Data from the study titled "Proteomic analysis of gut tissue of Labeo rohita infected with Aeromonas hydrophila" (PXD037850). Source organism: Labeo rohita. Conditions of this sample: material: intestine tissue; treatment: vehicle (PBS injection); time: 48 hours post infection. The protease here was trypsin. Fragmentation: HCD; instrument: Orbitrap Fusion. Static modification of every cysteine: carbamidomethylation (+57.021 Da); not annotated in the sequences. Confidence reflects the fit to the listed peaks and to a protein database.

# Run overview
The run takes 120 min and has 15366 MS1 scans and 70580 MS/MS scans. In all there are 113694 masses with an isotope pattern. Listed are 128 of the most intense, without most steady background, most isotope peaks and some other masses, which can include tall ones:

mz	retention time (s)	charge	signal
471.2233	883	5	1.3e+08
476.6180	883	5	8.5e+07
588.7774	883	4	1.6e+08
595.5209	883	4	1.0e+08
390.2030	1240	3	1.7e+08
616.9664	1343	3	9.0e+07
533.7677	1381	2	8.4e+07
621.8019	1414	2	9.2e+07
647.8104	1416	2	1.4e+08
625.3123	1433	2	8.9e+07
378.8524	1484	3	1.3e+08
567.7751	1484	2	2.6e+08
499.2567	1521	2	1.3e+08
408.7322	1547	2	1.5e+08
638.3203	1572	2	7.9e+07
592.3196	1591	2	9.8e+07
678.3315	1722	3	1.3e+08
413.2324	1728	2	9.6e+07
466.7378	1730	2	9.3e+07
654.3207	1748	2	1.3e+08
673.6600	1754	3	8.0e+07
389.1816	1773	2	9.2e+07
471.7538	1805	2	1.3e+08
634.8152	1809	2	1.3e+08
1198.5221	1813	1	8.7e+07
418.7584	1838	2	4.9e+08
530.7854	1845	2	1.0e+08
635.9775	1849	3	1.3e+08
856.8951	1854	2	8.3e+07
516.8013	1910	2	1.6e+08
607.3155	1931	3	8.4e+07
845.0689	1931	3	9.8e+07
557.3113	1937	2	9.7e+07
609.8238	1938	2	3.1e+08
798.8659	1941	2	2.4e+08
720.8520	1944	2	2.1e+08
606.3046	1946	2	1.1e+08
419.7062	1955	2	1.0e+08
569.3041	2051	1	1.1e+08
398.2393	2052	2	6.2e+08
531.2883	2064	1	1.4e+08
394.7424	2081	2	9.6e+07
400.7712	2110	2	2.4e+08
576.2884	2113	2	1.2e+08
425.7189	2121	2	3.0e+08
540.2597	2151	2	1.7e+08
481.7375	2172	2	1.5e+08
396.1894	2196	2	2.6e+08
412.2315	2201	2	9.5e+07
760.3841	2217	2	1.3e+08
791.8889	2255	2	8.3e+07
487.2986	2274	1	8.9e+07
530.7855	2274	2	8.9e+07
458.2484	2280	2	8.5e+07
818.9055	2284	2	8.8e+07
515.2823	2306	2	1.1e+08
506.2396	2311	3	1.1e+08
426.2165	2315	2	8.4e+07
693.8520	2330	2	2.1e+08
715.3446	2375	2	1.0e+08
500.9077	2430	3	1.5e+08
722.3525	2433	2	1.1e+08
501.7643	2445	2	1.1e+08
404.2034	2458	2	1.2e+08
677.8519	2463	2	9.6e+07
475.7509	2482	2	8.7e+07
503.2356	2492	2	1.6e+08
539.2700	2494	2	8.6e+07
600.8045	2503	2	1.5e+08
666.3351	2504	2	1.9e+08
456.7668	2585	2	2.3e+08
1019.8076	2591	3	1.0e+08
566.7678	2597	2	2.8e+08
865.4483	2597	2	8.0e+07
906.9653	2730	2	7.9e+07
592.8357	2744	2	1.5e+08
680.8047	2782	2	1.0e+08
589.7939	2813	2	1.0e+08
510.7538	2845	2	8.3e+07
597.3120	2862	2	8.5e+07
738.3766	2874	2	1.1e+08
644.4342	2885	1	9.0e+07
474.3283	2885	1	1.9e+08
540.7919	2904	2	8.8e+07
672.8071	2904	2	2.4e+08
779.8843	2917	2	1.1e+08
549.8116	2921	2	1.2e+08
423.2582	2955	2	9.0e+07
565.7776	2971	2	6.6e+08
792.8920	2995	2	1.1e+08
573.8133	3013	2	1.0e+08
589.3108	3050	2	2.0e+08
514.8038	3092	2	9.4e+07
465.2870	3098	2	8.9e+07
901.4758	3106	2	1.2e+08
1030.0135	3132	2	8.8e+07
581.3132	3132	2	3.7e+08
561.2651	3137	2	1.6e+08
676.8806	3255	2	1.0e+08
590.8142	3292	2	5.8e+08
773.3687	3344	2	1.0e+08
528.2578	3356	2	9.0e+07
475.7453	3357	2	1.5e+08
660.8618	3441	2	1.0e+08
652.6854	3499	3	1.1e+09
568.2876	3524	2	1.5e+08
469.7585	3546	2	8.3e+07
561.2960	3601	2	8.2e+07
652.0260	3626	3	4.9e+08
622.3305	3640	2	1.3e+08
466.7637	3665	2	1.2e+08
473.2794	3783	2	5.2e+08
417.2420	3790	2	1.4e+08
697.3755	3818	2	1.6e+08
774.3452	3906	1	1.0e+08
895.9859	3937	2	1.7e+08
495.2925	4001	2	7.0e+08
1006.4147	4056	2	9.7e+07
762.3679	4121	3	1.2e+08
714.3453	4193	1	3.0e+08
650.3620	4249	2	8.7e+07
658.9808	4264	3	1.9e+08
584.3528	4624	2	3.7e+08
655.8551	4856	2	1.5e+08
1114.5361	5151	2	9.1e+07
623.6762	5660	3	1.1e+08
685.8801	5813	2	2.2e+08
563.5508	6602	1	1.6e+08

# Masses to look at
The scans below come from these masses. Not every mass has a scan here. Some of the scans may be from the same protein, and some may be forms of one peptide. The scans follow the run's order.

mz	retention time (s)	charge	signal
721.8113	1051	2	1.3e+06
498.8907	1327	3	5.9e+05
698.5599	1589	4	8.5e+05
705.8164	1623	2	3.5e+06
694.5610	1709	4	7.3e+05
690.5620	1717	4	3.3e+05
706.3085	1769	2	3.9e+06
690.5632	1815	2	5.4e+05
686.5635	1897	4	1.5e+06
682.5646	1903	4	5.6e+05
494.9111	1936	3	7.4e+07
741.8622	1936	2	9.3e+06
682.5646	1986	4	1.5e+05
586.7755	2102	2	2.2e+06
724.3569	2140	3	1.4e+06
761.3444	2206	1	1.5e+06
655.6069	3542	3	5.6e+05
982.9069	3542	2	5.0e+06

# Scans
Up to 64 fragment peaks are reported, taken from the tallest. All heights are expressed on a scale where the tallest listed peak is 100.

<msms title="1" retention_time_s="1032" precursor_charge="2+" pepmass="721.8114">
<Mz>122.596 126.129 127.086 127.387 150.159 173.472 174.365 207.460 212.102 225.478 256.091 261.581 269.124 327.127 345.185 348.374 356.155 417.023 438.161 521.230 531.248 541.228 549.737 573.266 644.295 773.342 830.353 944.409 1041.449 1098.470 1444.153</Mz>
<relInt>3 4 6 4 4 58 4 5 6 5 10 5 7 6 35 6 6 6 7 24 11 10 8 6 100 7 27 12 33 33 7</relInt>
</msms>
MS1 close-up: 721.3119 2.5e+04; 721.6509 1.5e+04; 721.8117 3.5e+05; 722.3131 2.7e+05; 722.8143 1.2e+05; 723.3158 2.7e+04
Sequence: EGSAGPNGEP[Oxidation]GEP[Oxidation]GR (confidence 0.75) or another sequence or form (confidence 0.25)
Peak identities: [(212.102, "internal PN"), (256.091, "b_3-H2O"), (269.124, "internal GPN"), (327.127, "b_4-H2O"), (345.185, "y_3"), (521.230, "y_10^2"), (531.248, "y_5"), (541.228, "y_11-NH3^2"), (549.737, "y_11^2"), (644.295, "y_6"), (773.342, "y_7"), (830.353, "y_8"), (944.409, "y_9"), (1041.449, "y_10"), (1098.470, "y_11")]

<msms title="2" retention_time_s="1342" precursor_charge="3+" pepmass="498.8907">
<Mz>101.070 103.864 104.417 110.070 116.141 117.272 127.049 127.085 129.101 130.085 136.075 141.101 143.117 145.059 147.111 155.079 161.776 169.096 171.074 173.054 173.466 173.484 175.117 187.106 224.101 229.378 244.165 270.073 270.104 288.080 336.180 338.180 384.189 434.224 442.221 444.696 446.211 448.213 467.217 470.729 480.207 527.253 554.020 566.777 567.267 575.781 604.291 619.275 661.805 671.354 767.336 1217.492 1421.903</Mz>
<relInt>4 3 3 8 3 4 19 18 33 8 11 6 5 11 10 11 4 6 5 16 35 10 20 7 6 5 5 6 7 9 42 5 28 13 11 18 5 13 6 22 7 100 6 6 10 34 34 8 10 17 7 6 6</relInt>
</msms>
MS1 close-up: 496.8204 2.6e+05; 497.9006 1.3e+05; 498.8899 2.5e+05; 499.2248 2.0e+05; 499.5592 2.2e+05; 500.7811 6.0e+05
Sequence: GDDGPP[Oxidation]GPDGPRGER (confidence 0.90)
Peak identities: [(127.085, "internal GP-CO"), (145.059, "a_2"), (155.079, "internal GP"), (171.074, "internal P[Oxidation]G"), (173.054, "b_2"), (175.117, "y_1"), (270.073, "b_3-H2O"), (270.104, "internal DGP"), (288.080, "b_3"), (336.180, "y_6^2"), (442.221, "y_8^2"), (470.729, "y_9^2"), (480.207, "internal PP[Oxidation]GPD"), (527.253, "y_10^2"), (566.777, "y_11-H2O^2"), (567.267, "y_11-NH3^2"), (575.781, "y_11^2"), (604.291, "y_12^2"), (661.805, "y_13^2"), (671.354, "y_6")]

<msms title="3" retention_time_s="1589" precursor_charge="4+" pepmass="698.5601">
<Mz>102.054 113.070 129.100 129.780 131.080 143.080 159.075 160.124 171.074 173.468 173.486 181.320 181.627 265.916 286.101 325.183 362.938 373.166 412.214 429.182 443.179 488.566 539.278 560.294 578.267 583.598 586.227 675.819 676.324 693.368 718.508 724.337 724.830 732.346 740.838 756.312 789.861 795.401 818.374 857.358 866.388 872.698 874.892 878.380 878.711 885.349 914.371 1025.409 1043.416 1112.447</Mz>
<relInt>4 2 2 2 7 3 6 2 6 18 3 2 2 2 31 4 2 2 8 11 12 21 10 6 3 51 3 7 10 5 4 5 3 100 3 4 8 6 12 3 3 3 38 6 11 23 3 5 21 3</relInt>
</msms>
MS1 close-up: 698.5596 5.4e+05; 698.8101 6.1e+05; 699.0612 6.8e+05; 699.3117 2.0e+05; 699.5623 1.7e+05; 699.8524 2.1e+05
Sequence: GTP[Oxidation]GP[Oxidation]KGDDGEP[Oxidation]GDP[Oxidation]GTDNNRP[Oxidation]GPPGPR (confidence 0.20) or GTP[Oxidation]GP[Oxidation]KGDDGEP[Oxidation]GDP[Oxidation]GTDNNRPGPP[Oxidation]GPR (confidence 0.20) or another sequence or form (confidence 0.60)
Peak identities (top candidate): [(102.054, "immonium E"), (131.080, "a_2"), (143.080, "internal P[Oxidation]G-CO"), (159.075, "b_2"), (171.074, "internal P[Oxidation]G"), (286.101, "internal P[Oxidation]GD"), (412.214, "internal P[Oxidation]GP[Oxidation]K"), (429.182, "b_9^2"), (488.566, "y_14^3"), (539.278, "y_10^2"), (583.598, "y_17^3"), (675.819, "y_13^2"), (676.324, "y_13^2+i"), (693.368, "y_7"), (732.346, "y_14^2"), (789.861, "y_15^2"), (818.374, "y_16^2"), (857.358, "b_9"), (866.388, "y_17-NH3^2"), (874.892, "y_17^2"), (878.380, "y_26^3"), (878.711, "y_26^3+i"), (914.371, "b_10"), (1025.409, "b_11-H2O"), (1043.416, "b_11")]

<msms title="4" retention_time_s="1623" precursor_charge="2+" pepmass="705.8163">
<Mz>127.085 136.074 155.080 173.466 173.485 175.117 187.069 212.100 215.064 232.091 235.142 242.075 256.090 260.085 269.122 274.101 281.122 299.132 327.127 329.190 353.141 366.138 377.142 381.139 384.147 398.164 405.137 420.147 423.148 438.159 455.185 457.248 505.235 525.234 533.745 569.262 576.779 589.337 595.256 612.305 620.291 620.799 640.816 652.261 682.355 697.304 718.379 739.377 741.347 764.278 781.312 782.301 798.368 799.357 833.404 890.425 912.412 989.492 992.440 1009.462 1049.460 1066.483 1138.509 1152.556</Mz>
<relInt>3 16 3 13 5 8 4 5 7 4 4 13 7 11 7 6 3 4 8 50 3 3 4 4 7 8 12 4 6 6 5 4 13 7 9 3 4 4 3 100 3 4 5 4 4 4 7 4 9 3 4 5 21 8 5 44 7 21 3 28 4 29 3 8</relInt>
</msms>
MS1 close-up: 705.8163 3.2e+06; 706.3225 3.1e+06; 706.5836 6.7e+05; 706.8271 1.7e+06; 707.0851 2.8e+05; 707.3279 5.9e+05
Sequence: EGSAGPNGEPGEPGR (confidence 0.99)
Peak identities: [(127.085, "internal GP-CO"), (155.080, "internal GP"), (175.117, "y_1"), (187.069, "b_2"), (212.100, "internal PN"), (256.090, "b_3-H2O"), (269.122, "internal GPN"), (274.101, "b_3"), (327.127, "b_4-H2O"), (329.190, "y_3"), (384.147, "b_5-H2O"), (398.164, "internal PNGE"), (505.235, "y_10^2"), (525.234, "y_11-NH3^2"), (533.745, "y_11^2"), (569.262, "y_12^2"), (612.305, "y_6"), (652.261, "b_8-H2O"), (741.347, "y_7"), (781.312, "b_9-H2O"), (798.368, "y_8"), (912.412, "y_9"), (992.440, "y_10-NH3"), (1009.462, "y_10"), (1049.460, "y_11-NH3"), (1066.483, "y_11")]

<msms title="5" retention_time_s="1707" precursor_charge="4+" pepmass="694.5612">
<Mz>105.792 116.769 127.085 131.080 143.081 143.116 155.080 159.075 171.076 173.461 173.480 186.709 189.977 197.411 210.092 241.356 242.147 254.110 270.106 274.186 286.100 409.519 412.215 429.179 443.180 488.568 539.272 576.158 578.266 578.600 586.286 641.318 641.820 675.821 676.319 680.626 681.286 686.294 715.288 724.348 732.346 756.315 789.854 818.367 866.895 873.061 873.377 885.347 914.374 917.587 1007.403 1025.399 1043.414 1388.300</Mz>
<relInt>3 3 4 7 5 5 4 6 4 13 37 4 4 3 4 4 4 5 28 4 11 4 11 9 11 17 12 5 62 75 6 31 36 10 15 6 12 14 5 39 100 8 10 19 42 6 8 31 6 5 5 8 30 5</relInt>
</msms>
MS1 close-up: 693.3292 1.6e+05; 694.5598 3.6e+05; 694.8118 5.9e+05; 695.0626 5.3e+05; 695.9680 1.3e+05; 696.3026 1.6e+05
Sequence: GTP[Oxidation]GP[Oxidation]KGDDGEPGDP[Oxidation]GTDNNRP[Oxidation]GPPGPR (confidence 0.20) or GTP[Oxidation]GP[Oxidation]KGDDGEPGDP[Oxidation]GTDNNRPGPP[Oxidation]GPR (confidence 0.20) or another sequence or form (confidence 0.60)
Peak identities (top candidate): [(127.085, "internal PG-CO"), (131.080, "a_2"), (143.081, "internal P[Oxidation]G-CO"), (155.080, "internal PG"), (159.075, "b_2"), (171.076, "internal P[Oxidation]G"), (242.147, "internal P[Oxidation]K"), (254.110, "b_3-H2O"), (270.106, "internal PGD"), (286.100, "internal GDP[Oxidation]"), (412.215, "internal P[Oxidation]GP[Oxidation]K"), (429.179, "b_9^2"), (488.568, "y_14^3"), (539.272, "y_10^2"), (578.266, "y_17^3"), (578.600, "y_17^3+i"), (675.821, "y_13^2"), (676.319, "y_13^2+i"), (732.346, "y_14^2"), (789.854, "y_15^2"), (818.367, "y_16^2"), (866.895, "y_17^2"), (914.374, "b_10"), (1025.399, "b_11-H2O"), (1043.414, "b_11")]

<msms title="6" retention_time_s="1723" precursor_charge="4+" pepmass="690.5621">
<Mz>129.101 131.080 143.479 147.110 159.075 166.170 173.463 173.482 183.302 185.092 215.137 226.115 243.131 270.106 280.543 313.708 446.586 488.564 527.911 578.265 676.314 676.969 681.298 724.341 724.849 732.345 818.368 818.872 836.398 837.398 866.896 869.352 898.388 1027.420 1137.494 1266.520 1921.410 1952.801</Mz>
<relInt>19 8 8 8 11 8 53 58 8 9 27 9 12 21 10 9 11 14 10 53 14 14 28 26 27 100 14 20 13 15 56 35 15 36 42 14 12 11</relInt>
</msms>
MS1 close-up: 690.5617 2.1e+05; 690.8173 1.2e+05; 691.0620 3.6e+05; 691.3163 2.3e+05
Sequence: GTP[Oxidation]GPKGDDGEPGDP[Oxidation]GTDNNRP[Oxidation]GPPGPR (confidence 0.10) or GTP[Oxidation]GPKGDDGEPGDP[Oxidation]GTDNNRPGPP[Oxidation]GPR (confidence 0.10) or GTP[Oxidation]GPKGDDGEPGDPGTDNNRP[Oxidation]GPP[Oxidation]GPR (confidence 0.10) or another sequence or form (confidence 0.70)
Peak identities (top candidate): [(131.080, "a_2"), (159.075, "b_2"), (270.106, "internal PGD"), (488.564, "y_14^3"), (578.265, "y_17^3"), (732.345, "y_14^2"), (818.368, "y_16^2"), (818.872, "y_16^2+i"), (866.896, "y_17^2"), (898.388, "b_10"), (1027.420, "b_11")]

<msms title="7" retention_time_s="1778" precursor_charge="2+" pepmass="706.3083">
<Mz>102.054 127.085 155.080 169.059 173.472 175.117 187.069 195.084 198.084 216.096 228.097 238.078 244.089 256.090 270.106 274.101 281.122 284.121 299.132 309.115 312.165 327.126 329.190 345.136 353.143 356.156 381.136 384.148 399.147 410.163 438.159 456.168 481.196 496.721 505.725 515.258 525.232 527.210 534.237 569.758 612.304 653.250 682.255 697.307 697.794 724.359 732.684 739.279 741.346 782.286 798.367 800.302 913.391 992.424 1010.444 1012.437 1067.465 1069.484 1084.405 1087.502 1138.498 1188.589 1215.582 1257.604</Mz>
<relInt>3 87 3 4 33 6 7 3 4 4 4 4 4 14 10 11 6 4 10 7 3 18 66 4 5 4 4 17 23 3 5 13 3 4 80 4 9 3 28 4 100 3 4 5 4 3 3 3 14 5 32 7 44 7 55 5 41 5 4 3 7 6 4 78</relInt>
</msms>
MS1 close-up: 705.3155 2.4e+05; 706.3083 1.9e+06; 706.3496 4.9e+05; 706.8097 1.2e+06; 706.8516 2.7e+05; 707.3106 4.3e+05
Against scan 4, the neutral mass is about 0.98 Da heavier. Shared peaks include scan 4's b_2, b_3, y_1, y_3, y_6, y_7 and y_8. Shifted by that mass, divided by the ion's charge: that scan's y_9 to 913.391, y_10 to 1010.444, y_10^2 to 505.725, y_11 to 1067.465, y_11^2 to 534.237.
Sequence: EGSAGPN[Deamidated]GEPGEPGR (confidence 0.99)
Peak identities: [(102.054, "a_1"), (127.085, "internal GP-CO"), (155.080, "internal GP"), (169.059, "b_2-H2O"), (175.117, "y_1"), (187.069, "b_2"), (198.084, "internal GSA-H2O"), (216.096, "internal GSA"), (256.090, "b_3-H2O"), (270.106, "internal GPN[Deamidated]"), (274.101, "b_3"), (284.121, "internal GEP"), (312.165, "y_3-NH3"), (327.126, "b_4-H2O"), (329.190, "y_3"), (345.136, "b_4"), (384.148, "b_5-H2O"), (399.147, "internal PN[Deamidated]GE"), (481.196, "b_6-H2O"), (496.721, "y_10-H2O^2"), (505.725, "y_10^2"), (515.258, "y_5"), (525.232, "y_11-H2O^2"), (534.237, "y_11^2"), (569.758, "y_12^2"), (612.304, "y_6"), (653.250, "b_8-H2O"), (697.794, "precursor-NH3^2"), (741.346, "y_7"), (782.286, "b_9-H2O"), (798.367, "y_8"), (800.302, "b_9"), (913.391, "y_9"), (992.424, "y_10-H2O"), (1010.444, "y_10"), (1067.465, "y_11"), (1138.498, "y_12")]

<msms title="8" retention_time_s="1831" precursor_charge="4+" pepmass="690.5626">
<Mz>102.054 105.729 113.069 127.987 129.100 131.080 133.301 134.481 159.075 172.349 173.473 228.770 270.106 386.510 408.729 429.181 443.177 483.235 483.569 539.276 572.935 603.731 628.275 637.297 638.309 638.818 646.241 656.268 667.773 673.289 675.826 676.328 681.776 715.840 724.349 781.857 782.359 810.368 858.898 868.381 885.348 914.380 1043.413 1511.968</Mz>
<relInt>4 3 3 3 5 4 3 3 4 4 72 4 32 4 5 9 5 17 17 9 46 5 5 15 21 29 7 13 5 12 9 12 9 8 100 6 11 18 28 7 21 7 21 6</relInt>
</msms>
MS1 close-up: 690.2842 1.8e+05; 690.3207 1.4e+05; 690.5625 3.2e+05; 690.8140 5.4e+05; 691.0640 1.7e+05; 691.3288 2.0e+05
Sequence: GTP[Oxidation]GP[Oxidation]KGDDGEPGDPGTDNNRP[Oxidation]GPPGPR (confidence 0.15) or GTP[Oxidation]GP[Oxidation]KGDDGEPGDPGTDNNRPGPP[Oxidation]GPR (confidence 0.15) or another sequence or form (confidence 0.70)
Peak identities (top candidate): [(102.054, "immonium E"), (131.080, "a_2"), (159.075, "b_2"), (270.106, "internal PGD"), (429.181, "b_9^2"), (483.235, "y_14^3"), (483.569, "y_14^3+i"), (539.276, "y_10^2"), (572.935, "y_17^3"), (638.309, "y_12-H2O^2"), (675.826, "y_13^2"), (676.328, "y_13^2+i"), (715.840, "y_14-NH3^2"), (724.349, "y_14^2"), (781.857, "y_15^2"), (782.359, "y_15^2+i"), (810.368, "y_16^2"), (858.898, "y_17^2"), (914.380, "b_10"), (1043.413, "b_11")]

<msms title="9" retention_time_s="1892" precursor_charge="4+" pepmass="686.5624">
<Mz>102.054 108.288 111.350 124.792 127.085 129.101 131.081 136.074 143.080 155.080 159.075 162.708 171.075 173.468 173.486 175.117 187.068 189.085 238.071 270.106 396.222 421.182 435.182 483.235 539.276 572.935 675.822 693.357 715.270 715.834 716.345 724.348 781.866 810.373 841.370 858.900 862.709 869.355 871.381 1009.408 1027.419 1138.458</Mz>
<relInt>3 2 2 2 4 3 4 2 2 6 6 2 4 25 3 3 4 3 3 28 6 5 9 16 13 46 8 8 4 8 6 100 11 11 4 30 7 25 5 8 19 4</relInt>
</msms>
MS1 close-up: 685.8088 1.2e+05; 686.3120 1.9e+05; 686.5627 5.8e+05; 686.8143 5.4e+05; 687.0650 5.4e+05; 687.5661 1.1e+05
Sequence: GTP[Oxidation]GPKGDDGEPGDPGTDNNRP[Oxidation]GPPGPR (confidence 0.15) or GTP[Oxidation]GPKGDDGEPGDPGTDNNRPGPP[Oxidation]GPR (confidence 0.15) or another sequence or form (confidence 0.70)
Peak identities (top candidate): [(102.054, "immonium E"), (127.085, "internal GP-CO"), (131.081, "a_2"), (143.080, "internal P[Oxidation]G-CO"), (155.080, "internal GP"), (159.075, "b_2"), (171.075, "internal P[Oxidation]G"), (175.117, "y_1"), (187.068, "internal GE"), (270.106, "internal PGD"), (396.222, "internal P[Oxidation]GPK"), (421.182, "b_9^2"), (483.235, "y_14^3"), (539.276, "y_10^2"), (572.935, "y_17^3"), (675.822, "y_13^2"), (693.357, "y_7"), (715.834, "y_14-NH3^2"), (724.348, "y_14^2"), (781.866, "y_15^2"), (810.373, "y_16^2"), (858.900, "y_17^2"), (1009.408, "b_11-H2O"), (1027.419, "b_11")]

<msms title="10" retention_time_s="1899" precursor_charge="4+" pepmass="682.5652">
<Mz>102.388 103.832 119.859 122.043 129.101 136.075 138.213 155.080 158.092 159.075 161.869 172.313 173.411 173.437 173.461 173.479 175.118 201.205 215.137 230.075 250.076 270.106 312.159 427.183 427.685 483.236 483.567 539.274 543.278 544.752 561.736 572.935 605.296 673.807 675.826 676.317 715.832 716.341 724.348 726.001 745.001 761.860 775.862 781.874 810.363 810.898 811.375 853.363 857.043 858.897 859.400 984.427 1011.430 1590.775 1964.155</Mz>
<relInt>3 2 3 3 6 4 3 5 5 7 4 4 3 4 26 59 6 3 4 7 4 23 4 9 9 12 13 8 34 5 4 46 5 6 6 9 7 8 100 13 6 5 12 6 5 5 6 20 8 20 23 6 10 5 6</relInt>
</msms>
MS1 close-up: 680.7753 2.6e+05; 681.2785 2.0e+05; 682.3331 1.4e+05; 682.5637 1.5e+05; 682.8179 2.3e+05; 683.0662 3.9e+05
Sequence: GTPGPKGDDGEPGDPGTDNNRP[Oxidation]GPPGPR (confidence 0.15) or GTPGPKGDDGEPGDPGTDNNRPGPP[Oxidation]GPR (confidence 0.15) or another sequence or form (confidence 0.70)
Peak identities (top candidate): [(158.092, "y_1-NH3"), (159.075, "b_2"), (175.118, "y_1"), (270.106, "internal PGD"), (312.159, "y_3-NH3"), (483.236, "y_14^3"), (483.567, "y_14^3+i"), (539.274, "y_10^2"), (572.935, "y_17^3"), (675.826, "y_13^2"), (715.832, "y_14-NH3^2"), (716.341, "y_14-NH3^2+i"), (724.348, "y_14^2"), (781.874, "y_15^2"), (810.363, "y_16^2"), (857.043, "y_26^3"), (858.897, "y_17^2"), (859.400, "y_17^2+i"), (1011.430, "b_11")]

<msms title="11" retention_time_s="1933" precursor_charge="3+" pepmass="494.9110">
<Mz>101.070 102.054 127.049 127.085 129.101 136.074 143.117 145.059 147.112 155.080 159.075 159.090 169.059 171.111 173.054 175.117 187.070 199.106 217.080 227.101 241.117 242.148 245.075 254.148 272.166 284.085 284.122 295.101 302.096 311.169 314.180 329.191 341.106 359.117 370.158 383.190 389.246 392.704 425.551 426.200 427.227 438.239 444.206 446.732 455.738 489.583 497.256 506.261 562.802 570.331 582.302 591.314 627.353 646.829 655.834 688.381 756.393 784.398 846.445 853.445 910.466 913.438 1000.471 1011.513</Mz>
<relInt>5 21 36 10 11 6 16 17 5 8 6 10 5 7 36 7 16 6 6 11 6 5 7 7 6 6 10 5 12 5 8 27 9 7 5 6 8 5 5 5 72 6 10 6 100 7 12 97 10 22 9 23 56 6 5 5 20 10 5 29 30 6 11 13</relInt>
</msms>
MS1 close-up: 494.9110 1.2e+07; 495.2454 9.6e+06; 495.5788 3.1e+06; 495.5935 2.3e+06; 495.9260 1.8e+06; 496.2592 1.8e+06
Sequence: GDEGLTGPEGP[Oxidation]KGPR (confidence 0.75) or another sequence or form (confidence 0.25)
Peak identities: [(102.054, "immonium E"), (127.085, "internal GP-CO"), (143.117, "internal GL-CO"), (145.059, "a_2"), (155.080, "internal GP"), (159.075, "internal TG"), (169.059, "internal EG-H2O"), (171.111, "internal GL"), (173.054, "b_2"), (175.117, "y_1"), (187.070, "internal EG"), (199.106, "internal PE-CO"), (217.080, "internal DE-CO"), (227.101, "internal PE"), (242.148, "internal P[Oxidation]K"), (245.075, "internal DE"), (284.085, "b_3-H2O"), (284.122, "internal GPE"), (302.096, "b_3"), (314.180, "y_6^2"), (329.191, "y_3"), (341.106, "b_4-H2O"), (359.117, "b_4"), (427.227, "y_8^2"), (446.732, "y_9-H2O^2"), (455.738, "y_9^2"), (497.256, "y_10-H2O^2"), (506.261, "y_10^2"), (562.802, "y_11^2"), (570.331, "y_5"), (582.302, "y_12-H2O^2"), (591.314, "y_12^2"), (627.353, "y_6"), (646.829, "y_13-H2O^2"), (655.834, "y_13^2"), (756.393, "y_7"), (853.445, "y_8"), (910.466, "y_9"), (1011.513, "y_10")]

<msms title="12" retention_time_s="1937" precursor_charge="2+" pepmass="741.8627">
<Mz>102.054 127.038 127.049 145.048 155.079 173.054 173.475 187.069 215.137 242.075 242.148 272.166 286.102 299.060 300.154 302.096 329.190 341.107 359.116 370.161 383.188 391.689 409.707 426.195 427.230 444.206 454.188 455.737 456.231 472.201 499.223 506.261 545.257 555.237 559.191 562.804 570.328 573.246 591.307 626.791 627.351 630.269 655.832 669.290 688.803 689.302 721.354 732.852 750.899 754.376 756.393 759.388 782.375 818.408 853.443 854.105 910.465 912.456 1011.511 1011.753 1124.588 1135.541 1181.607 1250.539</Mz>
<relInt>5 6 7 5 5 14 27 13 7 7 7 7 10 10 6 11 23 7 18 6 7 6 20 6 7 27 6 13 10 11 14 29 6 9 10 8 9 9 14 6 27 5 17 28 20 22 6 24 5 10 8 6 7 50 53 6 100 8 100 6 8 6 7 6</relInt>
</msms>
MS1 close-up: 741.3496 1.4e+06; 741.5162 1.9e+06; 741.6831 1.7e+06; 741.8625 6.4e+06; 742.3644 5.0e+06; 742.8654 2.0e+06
Sequence: GDEGLTGPEGP[Oxidation]KGPR (confidence 0.75) or another sequence or form (confidence 0.25)
Peak identities: [(102.054, "immonium E"), (155.079, "internal GP"), (173.054, "b_2"), (187.069, "internal EG"), (215.137, "internal LT"), (242.148, "internal P[Oxidation]K"), (272.166, "y_2"), (300.154, "internal EGL"), (302.096, "b_3"), (329.190, "y_3"), (341.107, "b_4-H2O"), (359.116, "b_4"), (427.230, "y_8^2"), (444.206, "a_5"), (454.188, "b_5-H2O"), (455.737, "y_9^2"), (472.201, "b_5"), (506.261, "y_10^2"), (555.237, "b_6-H2O"), (562.804, "y_11^2"), (570.328, "y_5"), (573.246, "b_6"), (591.307, "y_12^2"), (627.351, "y_6"), (630.269, "b_7"), (655.832, "y_13^2"), (732.852, "precursor-H2O^2"), (756.393, "y_7"), (853.443, "y_8"), (910.465, "y_9"), (1011.511, "y_10"), (1124.588, "y_11"), (1181.607, "y_12")]

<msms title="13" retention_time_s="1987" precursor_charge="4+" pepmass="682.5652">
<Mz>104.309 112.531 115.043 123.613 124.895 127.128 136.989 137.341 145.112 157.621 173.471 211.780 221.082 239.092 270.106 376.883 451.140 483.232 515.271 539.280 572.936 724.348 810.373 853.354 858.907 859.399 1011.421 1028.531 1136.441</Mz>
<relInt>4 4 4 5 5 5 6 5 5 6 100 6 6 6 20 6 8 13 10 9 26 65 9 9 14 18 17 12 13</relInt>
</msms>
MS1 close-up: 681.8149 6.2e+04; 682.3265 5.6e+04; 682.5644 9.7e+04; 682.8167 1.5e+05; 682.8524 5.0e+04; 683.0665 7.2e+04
Sequence: GTPGPKGDDGEPGDPGTDNNRP[Oxidation]GPPGPR (confidence 0.20) or GTPGPKGDDGEPGDPGTDNNRPGPP[Oxidation]GPR (confidence 0.10) or another sequence or form (confidence 0.70)
Peak identities (top candidate): [(270.106, "internal PGD"), (483.232, "y_14^3"), (539.280, "y_10^2"), (572.936, "y_17^3"), (724.348, "y_14^2"), (810.373, "y_16^2"), (858.907, "y_17^2"), (1011.421, "b_11")]

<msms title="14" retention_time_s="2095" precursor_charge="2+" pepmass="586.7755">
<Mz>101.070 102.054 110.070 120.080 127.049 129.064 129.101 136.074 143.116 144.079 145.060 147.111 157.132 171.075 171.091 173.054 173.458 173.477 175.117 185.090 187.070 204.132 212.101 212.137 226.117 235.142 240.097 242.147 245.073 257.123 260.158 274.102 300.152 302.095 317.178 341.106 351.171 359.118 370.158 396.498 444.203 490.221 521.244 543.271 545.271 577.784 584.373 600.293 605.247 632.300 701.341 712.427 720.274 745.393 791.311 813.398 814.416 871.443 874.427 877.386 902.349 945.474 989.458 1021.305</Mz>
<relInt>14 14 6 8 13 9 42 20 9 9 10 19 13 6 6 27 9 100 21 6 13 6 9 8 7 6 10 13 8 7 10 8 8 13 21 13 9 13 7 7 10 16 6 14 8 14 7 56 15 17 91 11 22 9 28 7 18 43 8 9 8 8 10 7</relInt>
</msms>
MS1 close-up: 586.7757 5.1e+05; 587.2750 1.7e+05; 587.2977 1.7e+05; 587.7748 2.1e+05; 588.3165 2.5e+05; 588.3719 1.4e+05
Sequence: GDEGLTGPEGP[Oxidation]K (confidence 0.90)
Peak identities: [(102.054, "immonium E"), (129.101, "y_1-H2O"), (145.060, "a_2"), (147.111, "y_1"), (173.054, "b_2"), (242.147, "y_2-H2O"), (260.158, "y_2"), (274.102, "a_3"), (300.152, "y_3-NH3"), (302.095, "b_3"), (317.178, "y_3"), (341.106, "b_4-H2O"), (351.171, "y_7^2"), (359.118, "b_4"), (543.271, "y_5"), (600.293, "y_6"), (701.341, "y_7"), (814.416, "y_8"), (871.443, "y_9")]

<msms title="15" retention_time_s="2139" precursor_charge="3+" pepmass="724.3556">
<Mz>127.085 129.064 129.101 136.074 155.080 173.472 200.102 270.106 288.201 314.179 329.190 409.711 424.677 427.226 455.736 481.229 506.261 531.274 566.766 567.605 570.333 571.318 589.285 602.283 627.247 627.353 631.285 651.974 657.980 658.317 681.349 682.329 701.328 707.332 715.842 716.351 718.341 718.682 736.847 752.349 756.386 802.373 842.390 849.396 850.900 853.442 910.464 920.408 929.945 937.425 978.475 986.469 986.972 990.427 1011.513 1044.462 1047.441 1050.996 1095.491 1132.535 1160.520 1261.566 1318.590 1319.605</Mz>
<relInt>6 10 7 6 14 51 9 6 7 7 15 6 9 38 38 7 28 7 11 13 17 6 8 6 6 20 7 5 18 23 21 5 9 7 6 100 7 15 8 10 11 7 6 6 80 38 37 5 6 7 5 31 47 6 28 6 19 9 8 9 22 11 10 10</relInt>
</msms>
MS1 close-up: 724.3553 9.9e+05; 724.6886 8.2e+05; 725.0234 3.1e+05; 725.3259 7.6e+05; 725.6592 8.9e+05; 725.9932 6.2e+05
Sequence: AGAP[Oxidation]GYRGDEGLTGPEGP[Oxidation]KGPR (confidence 0.70) or another sequence or form (confidence 0.30)
Peak identities: [(127.085, "internal GP-CO"), (129.064, "b_2"), (136.074, "immonium Y"), (155.080, "internal GP"), (200.102, "b_3"), (314.179, "y_6^2"), (329.190, "y_3"), (427.226, "y_8^2"), (455.736, "y_9^2"), (506.261, "y_10^2"), (570.333, "y_5"), (627.353, "y_6"), (631.285, "b_13^2"), (657.980, "y_19^3"), (658.317, "y_19^3+i"), (718.341, "precursor-H2O^3"), (718.682, "precursor-H2O^3+i"), (756.386, "y_7"), (853.442, "y_8"), (910.464, "y_9"), (929.945, "y_18^2"), (986.469, "y_19^2"), (986.972, "y_19^2+i"), (990.427, "b_10"), (1011.513, "y_10"), (1047.441, "b_11"), (1160.520, "b_12"), (1261.566, "b_13"), (1318.590, "b_14"), (1319.605, "b_14+i")]

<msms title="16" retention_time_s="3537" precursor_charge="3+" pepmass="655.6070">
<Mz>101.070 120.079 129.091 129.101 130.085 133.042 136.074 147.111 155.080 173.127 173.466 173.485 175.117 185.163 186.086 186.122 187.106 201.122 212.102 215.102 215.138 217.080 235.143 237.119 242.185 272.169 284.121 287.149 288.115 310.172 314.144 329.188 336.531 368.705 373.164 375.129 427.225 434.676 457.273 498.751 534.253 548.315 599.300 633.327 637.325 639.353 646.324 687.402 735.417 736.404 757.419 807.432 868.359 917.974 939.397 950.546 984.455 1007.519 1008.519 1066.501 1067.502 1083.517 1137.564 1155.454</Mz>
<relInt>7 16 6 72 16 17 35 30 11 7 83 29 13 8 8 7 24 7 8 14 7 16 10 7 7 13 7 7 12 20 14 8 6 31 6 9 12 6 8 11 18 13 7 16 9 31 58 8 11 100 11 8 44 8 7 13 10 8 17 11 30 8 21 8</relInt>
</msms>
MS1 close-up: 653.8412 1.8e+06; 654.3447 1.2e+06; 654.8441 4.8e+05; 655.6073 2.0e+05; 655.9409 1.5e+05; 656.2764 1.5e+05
Sequence: DVCCSFDCNAPGGPVGPR (confidence 0.90)
Peak identities: [(120.079, "immonium F"), (133.042, "immonium C(cam)"), (175.117, "y_1"), (187.106, "a_2"), (212.102, "internal PGG"), (215.102, "b_2"), (272.169, "y_2"), (329.188, "y_3"), (368.705, "y_8^2"), (375.129, "b_3"), (639.353, "y_7"), (736.404, "y_8"), (807.432, "y_9")]

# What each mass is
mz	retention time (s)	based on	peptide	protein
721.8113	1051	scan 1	EGSAGPNGEP[Oxidation]GEP[Oxidation]GR (uncertain)	TDO2, if the peptide is right
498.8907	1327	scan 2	GDDGPP[Oxidation]GPDGPRGER	TDO2
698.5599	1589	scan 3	GTP[Oxidation]GP[Oxidation]KGDDGEP[Oxidation]GDP[Oxidation]GTDNNRP[Oxidation]GPPGPR (only a guess)	TDO2, if the peptide is right
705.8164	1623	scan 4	EGSAGPNGEPGEPGR	TDO2
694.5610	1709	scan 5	GTP[Oxidation]GP[Oxidation]KGDDGEPGDP[Oxidation]GTDNNRP[Oxidation]GPPGPR (only a guess)	TDO2, if the peptide is right
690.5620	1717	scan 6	GTP[Oxidation]GPKGDDGEPGDP[Oxidation]GTDNNRP[Oxidation]GPPGPR (only a guess)	TDO2, if the peptide is right
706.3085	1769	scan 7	EGSAGPN[Deamidated]GEPGEPGR	TDO2
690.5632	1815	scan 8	GTP[Oxidation]GP[Oxidation]KGDDGEPGDPGTDNNRP[Oxidation]GPPGPR (only a guess)	TDO2, if the peptide is right
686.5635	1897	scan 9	GTP[Oxidation]GPKGDDGEPGDPGTDNNRP[Oxidation]GPPGPR (only a guess)	TDO2, if the peptide is right
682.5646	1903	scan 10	GTPGPKGDDGEPGDPGTDNNRP[Oxidation]GPPGPR (only a guess)	TDO2, if the peptide is right
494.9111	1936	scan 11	GDEGLTGPEGP[Oxidation]KGPR (uncertain)	TDO2, if the peptide is right
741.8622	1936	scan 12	GDEGLTGPEGP[Oxidation]KGPR (uncertain)	TDO2, if the peptide is right
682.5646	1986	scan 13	GTPGPKGDDGEPGDPGTDNNRP[Oxidation]GPPGPR (only a guess)	TDO2, if the peptide is right
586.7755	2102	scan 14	GDEGLTGPEGP[Oxidation]K	TDO2
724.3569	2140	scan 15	AGAP[Oxidation]GYRGDEGLTGPEGP[Oxidation]KGPR (uncertain)	TDO2, if the peptide is right
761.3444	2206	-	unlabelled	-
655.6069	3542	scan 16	DVCCSFDCNAPGGPVGPR	TDO2
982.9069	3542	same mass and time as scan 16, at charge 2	DVCCSFDCNAPGGPVGPR	TDO2

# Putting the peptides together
- Scans 2, 4, 7, 14 and 16: 4 peptides of Tryptophan 2,3-dioxygenase (TDO2, A0A498NRY6). These scans cover residues 512-529, 677-691, 724-738 and 746-757 of its 1278 residues. Scans 1, 3, 5, 6, 8, 9, 10, 11, 12, 13 and 15 may belong here too.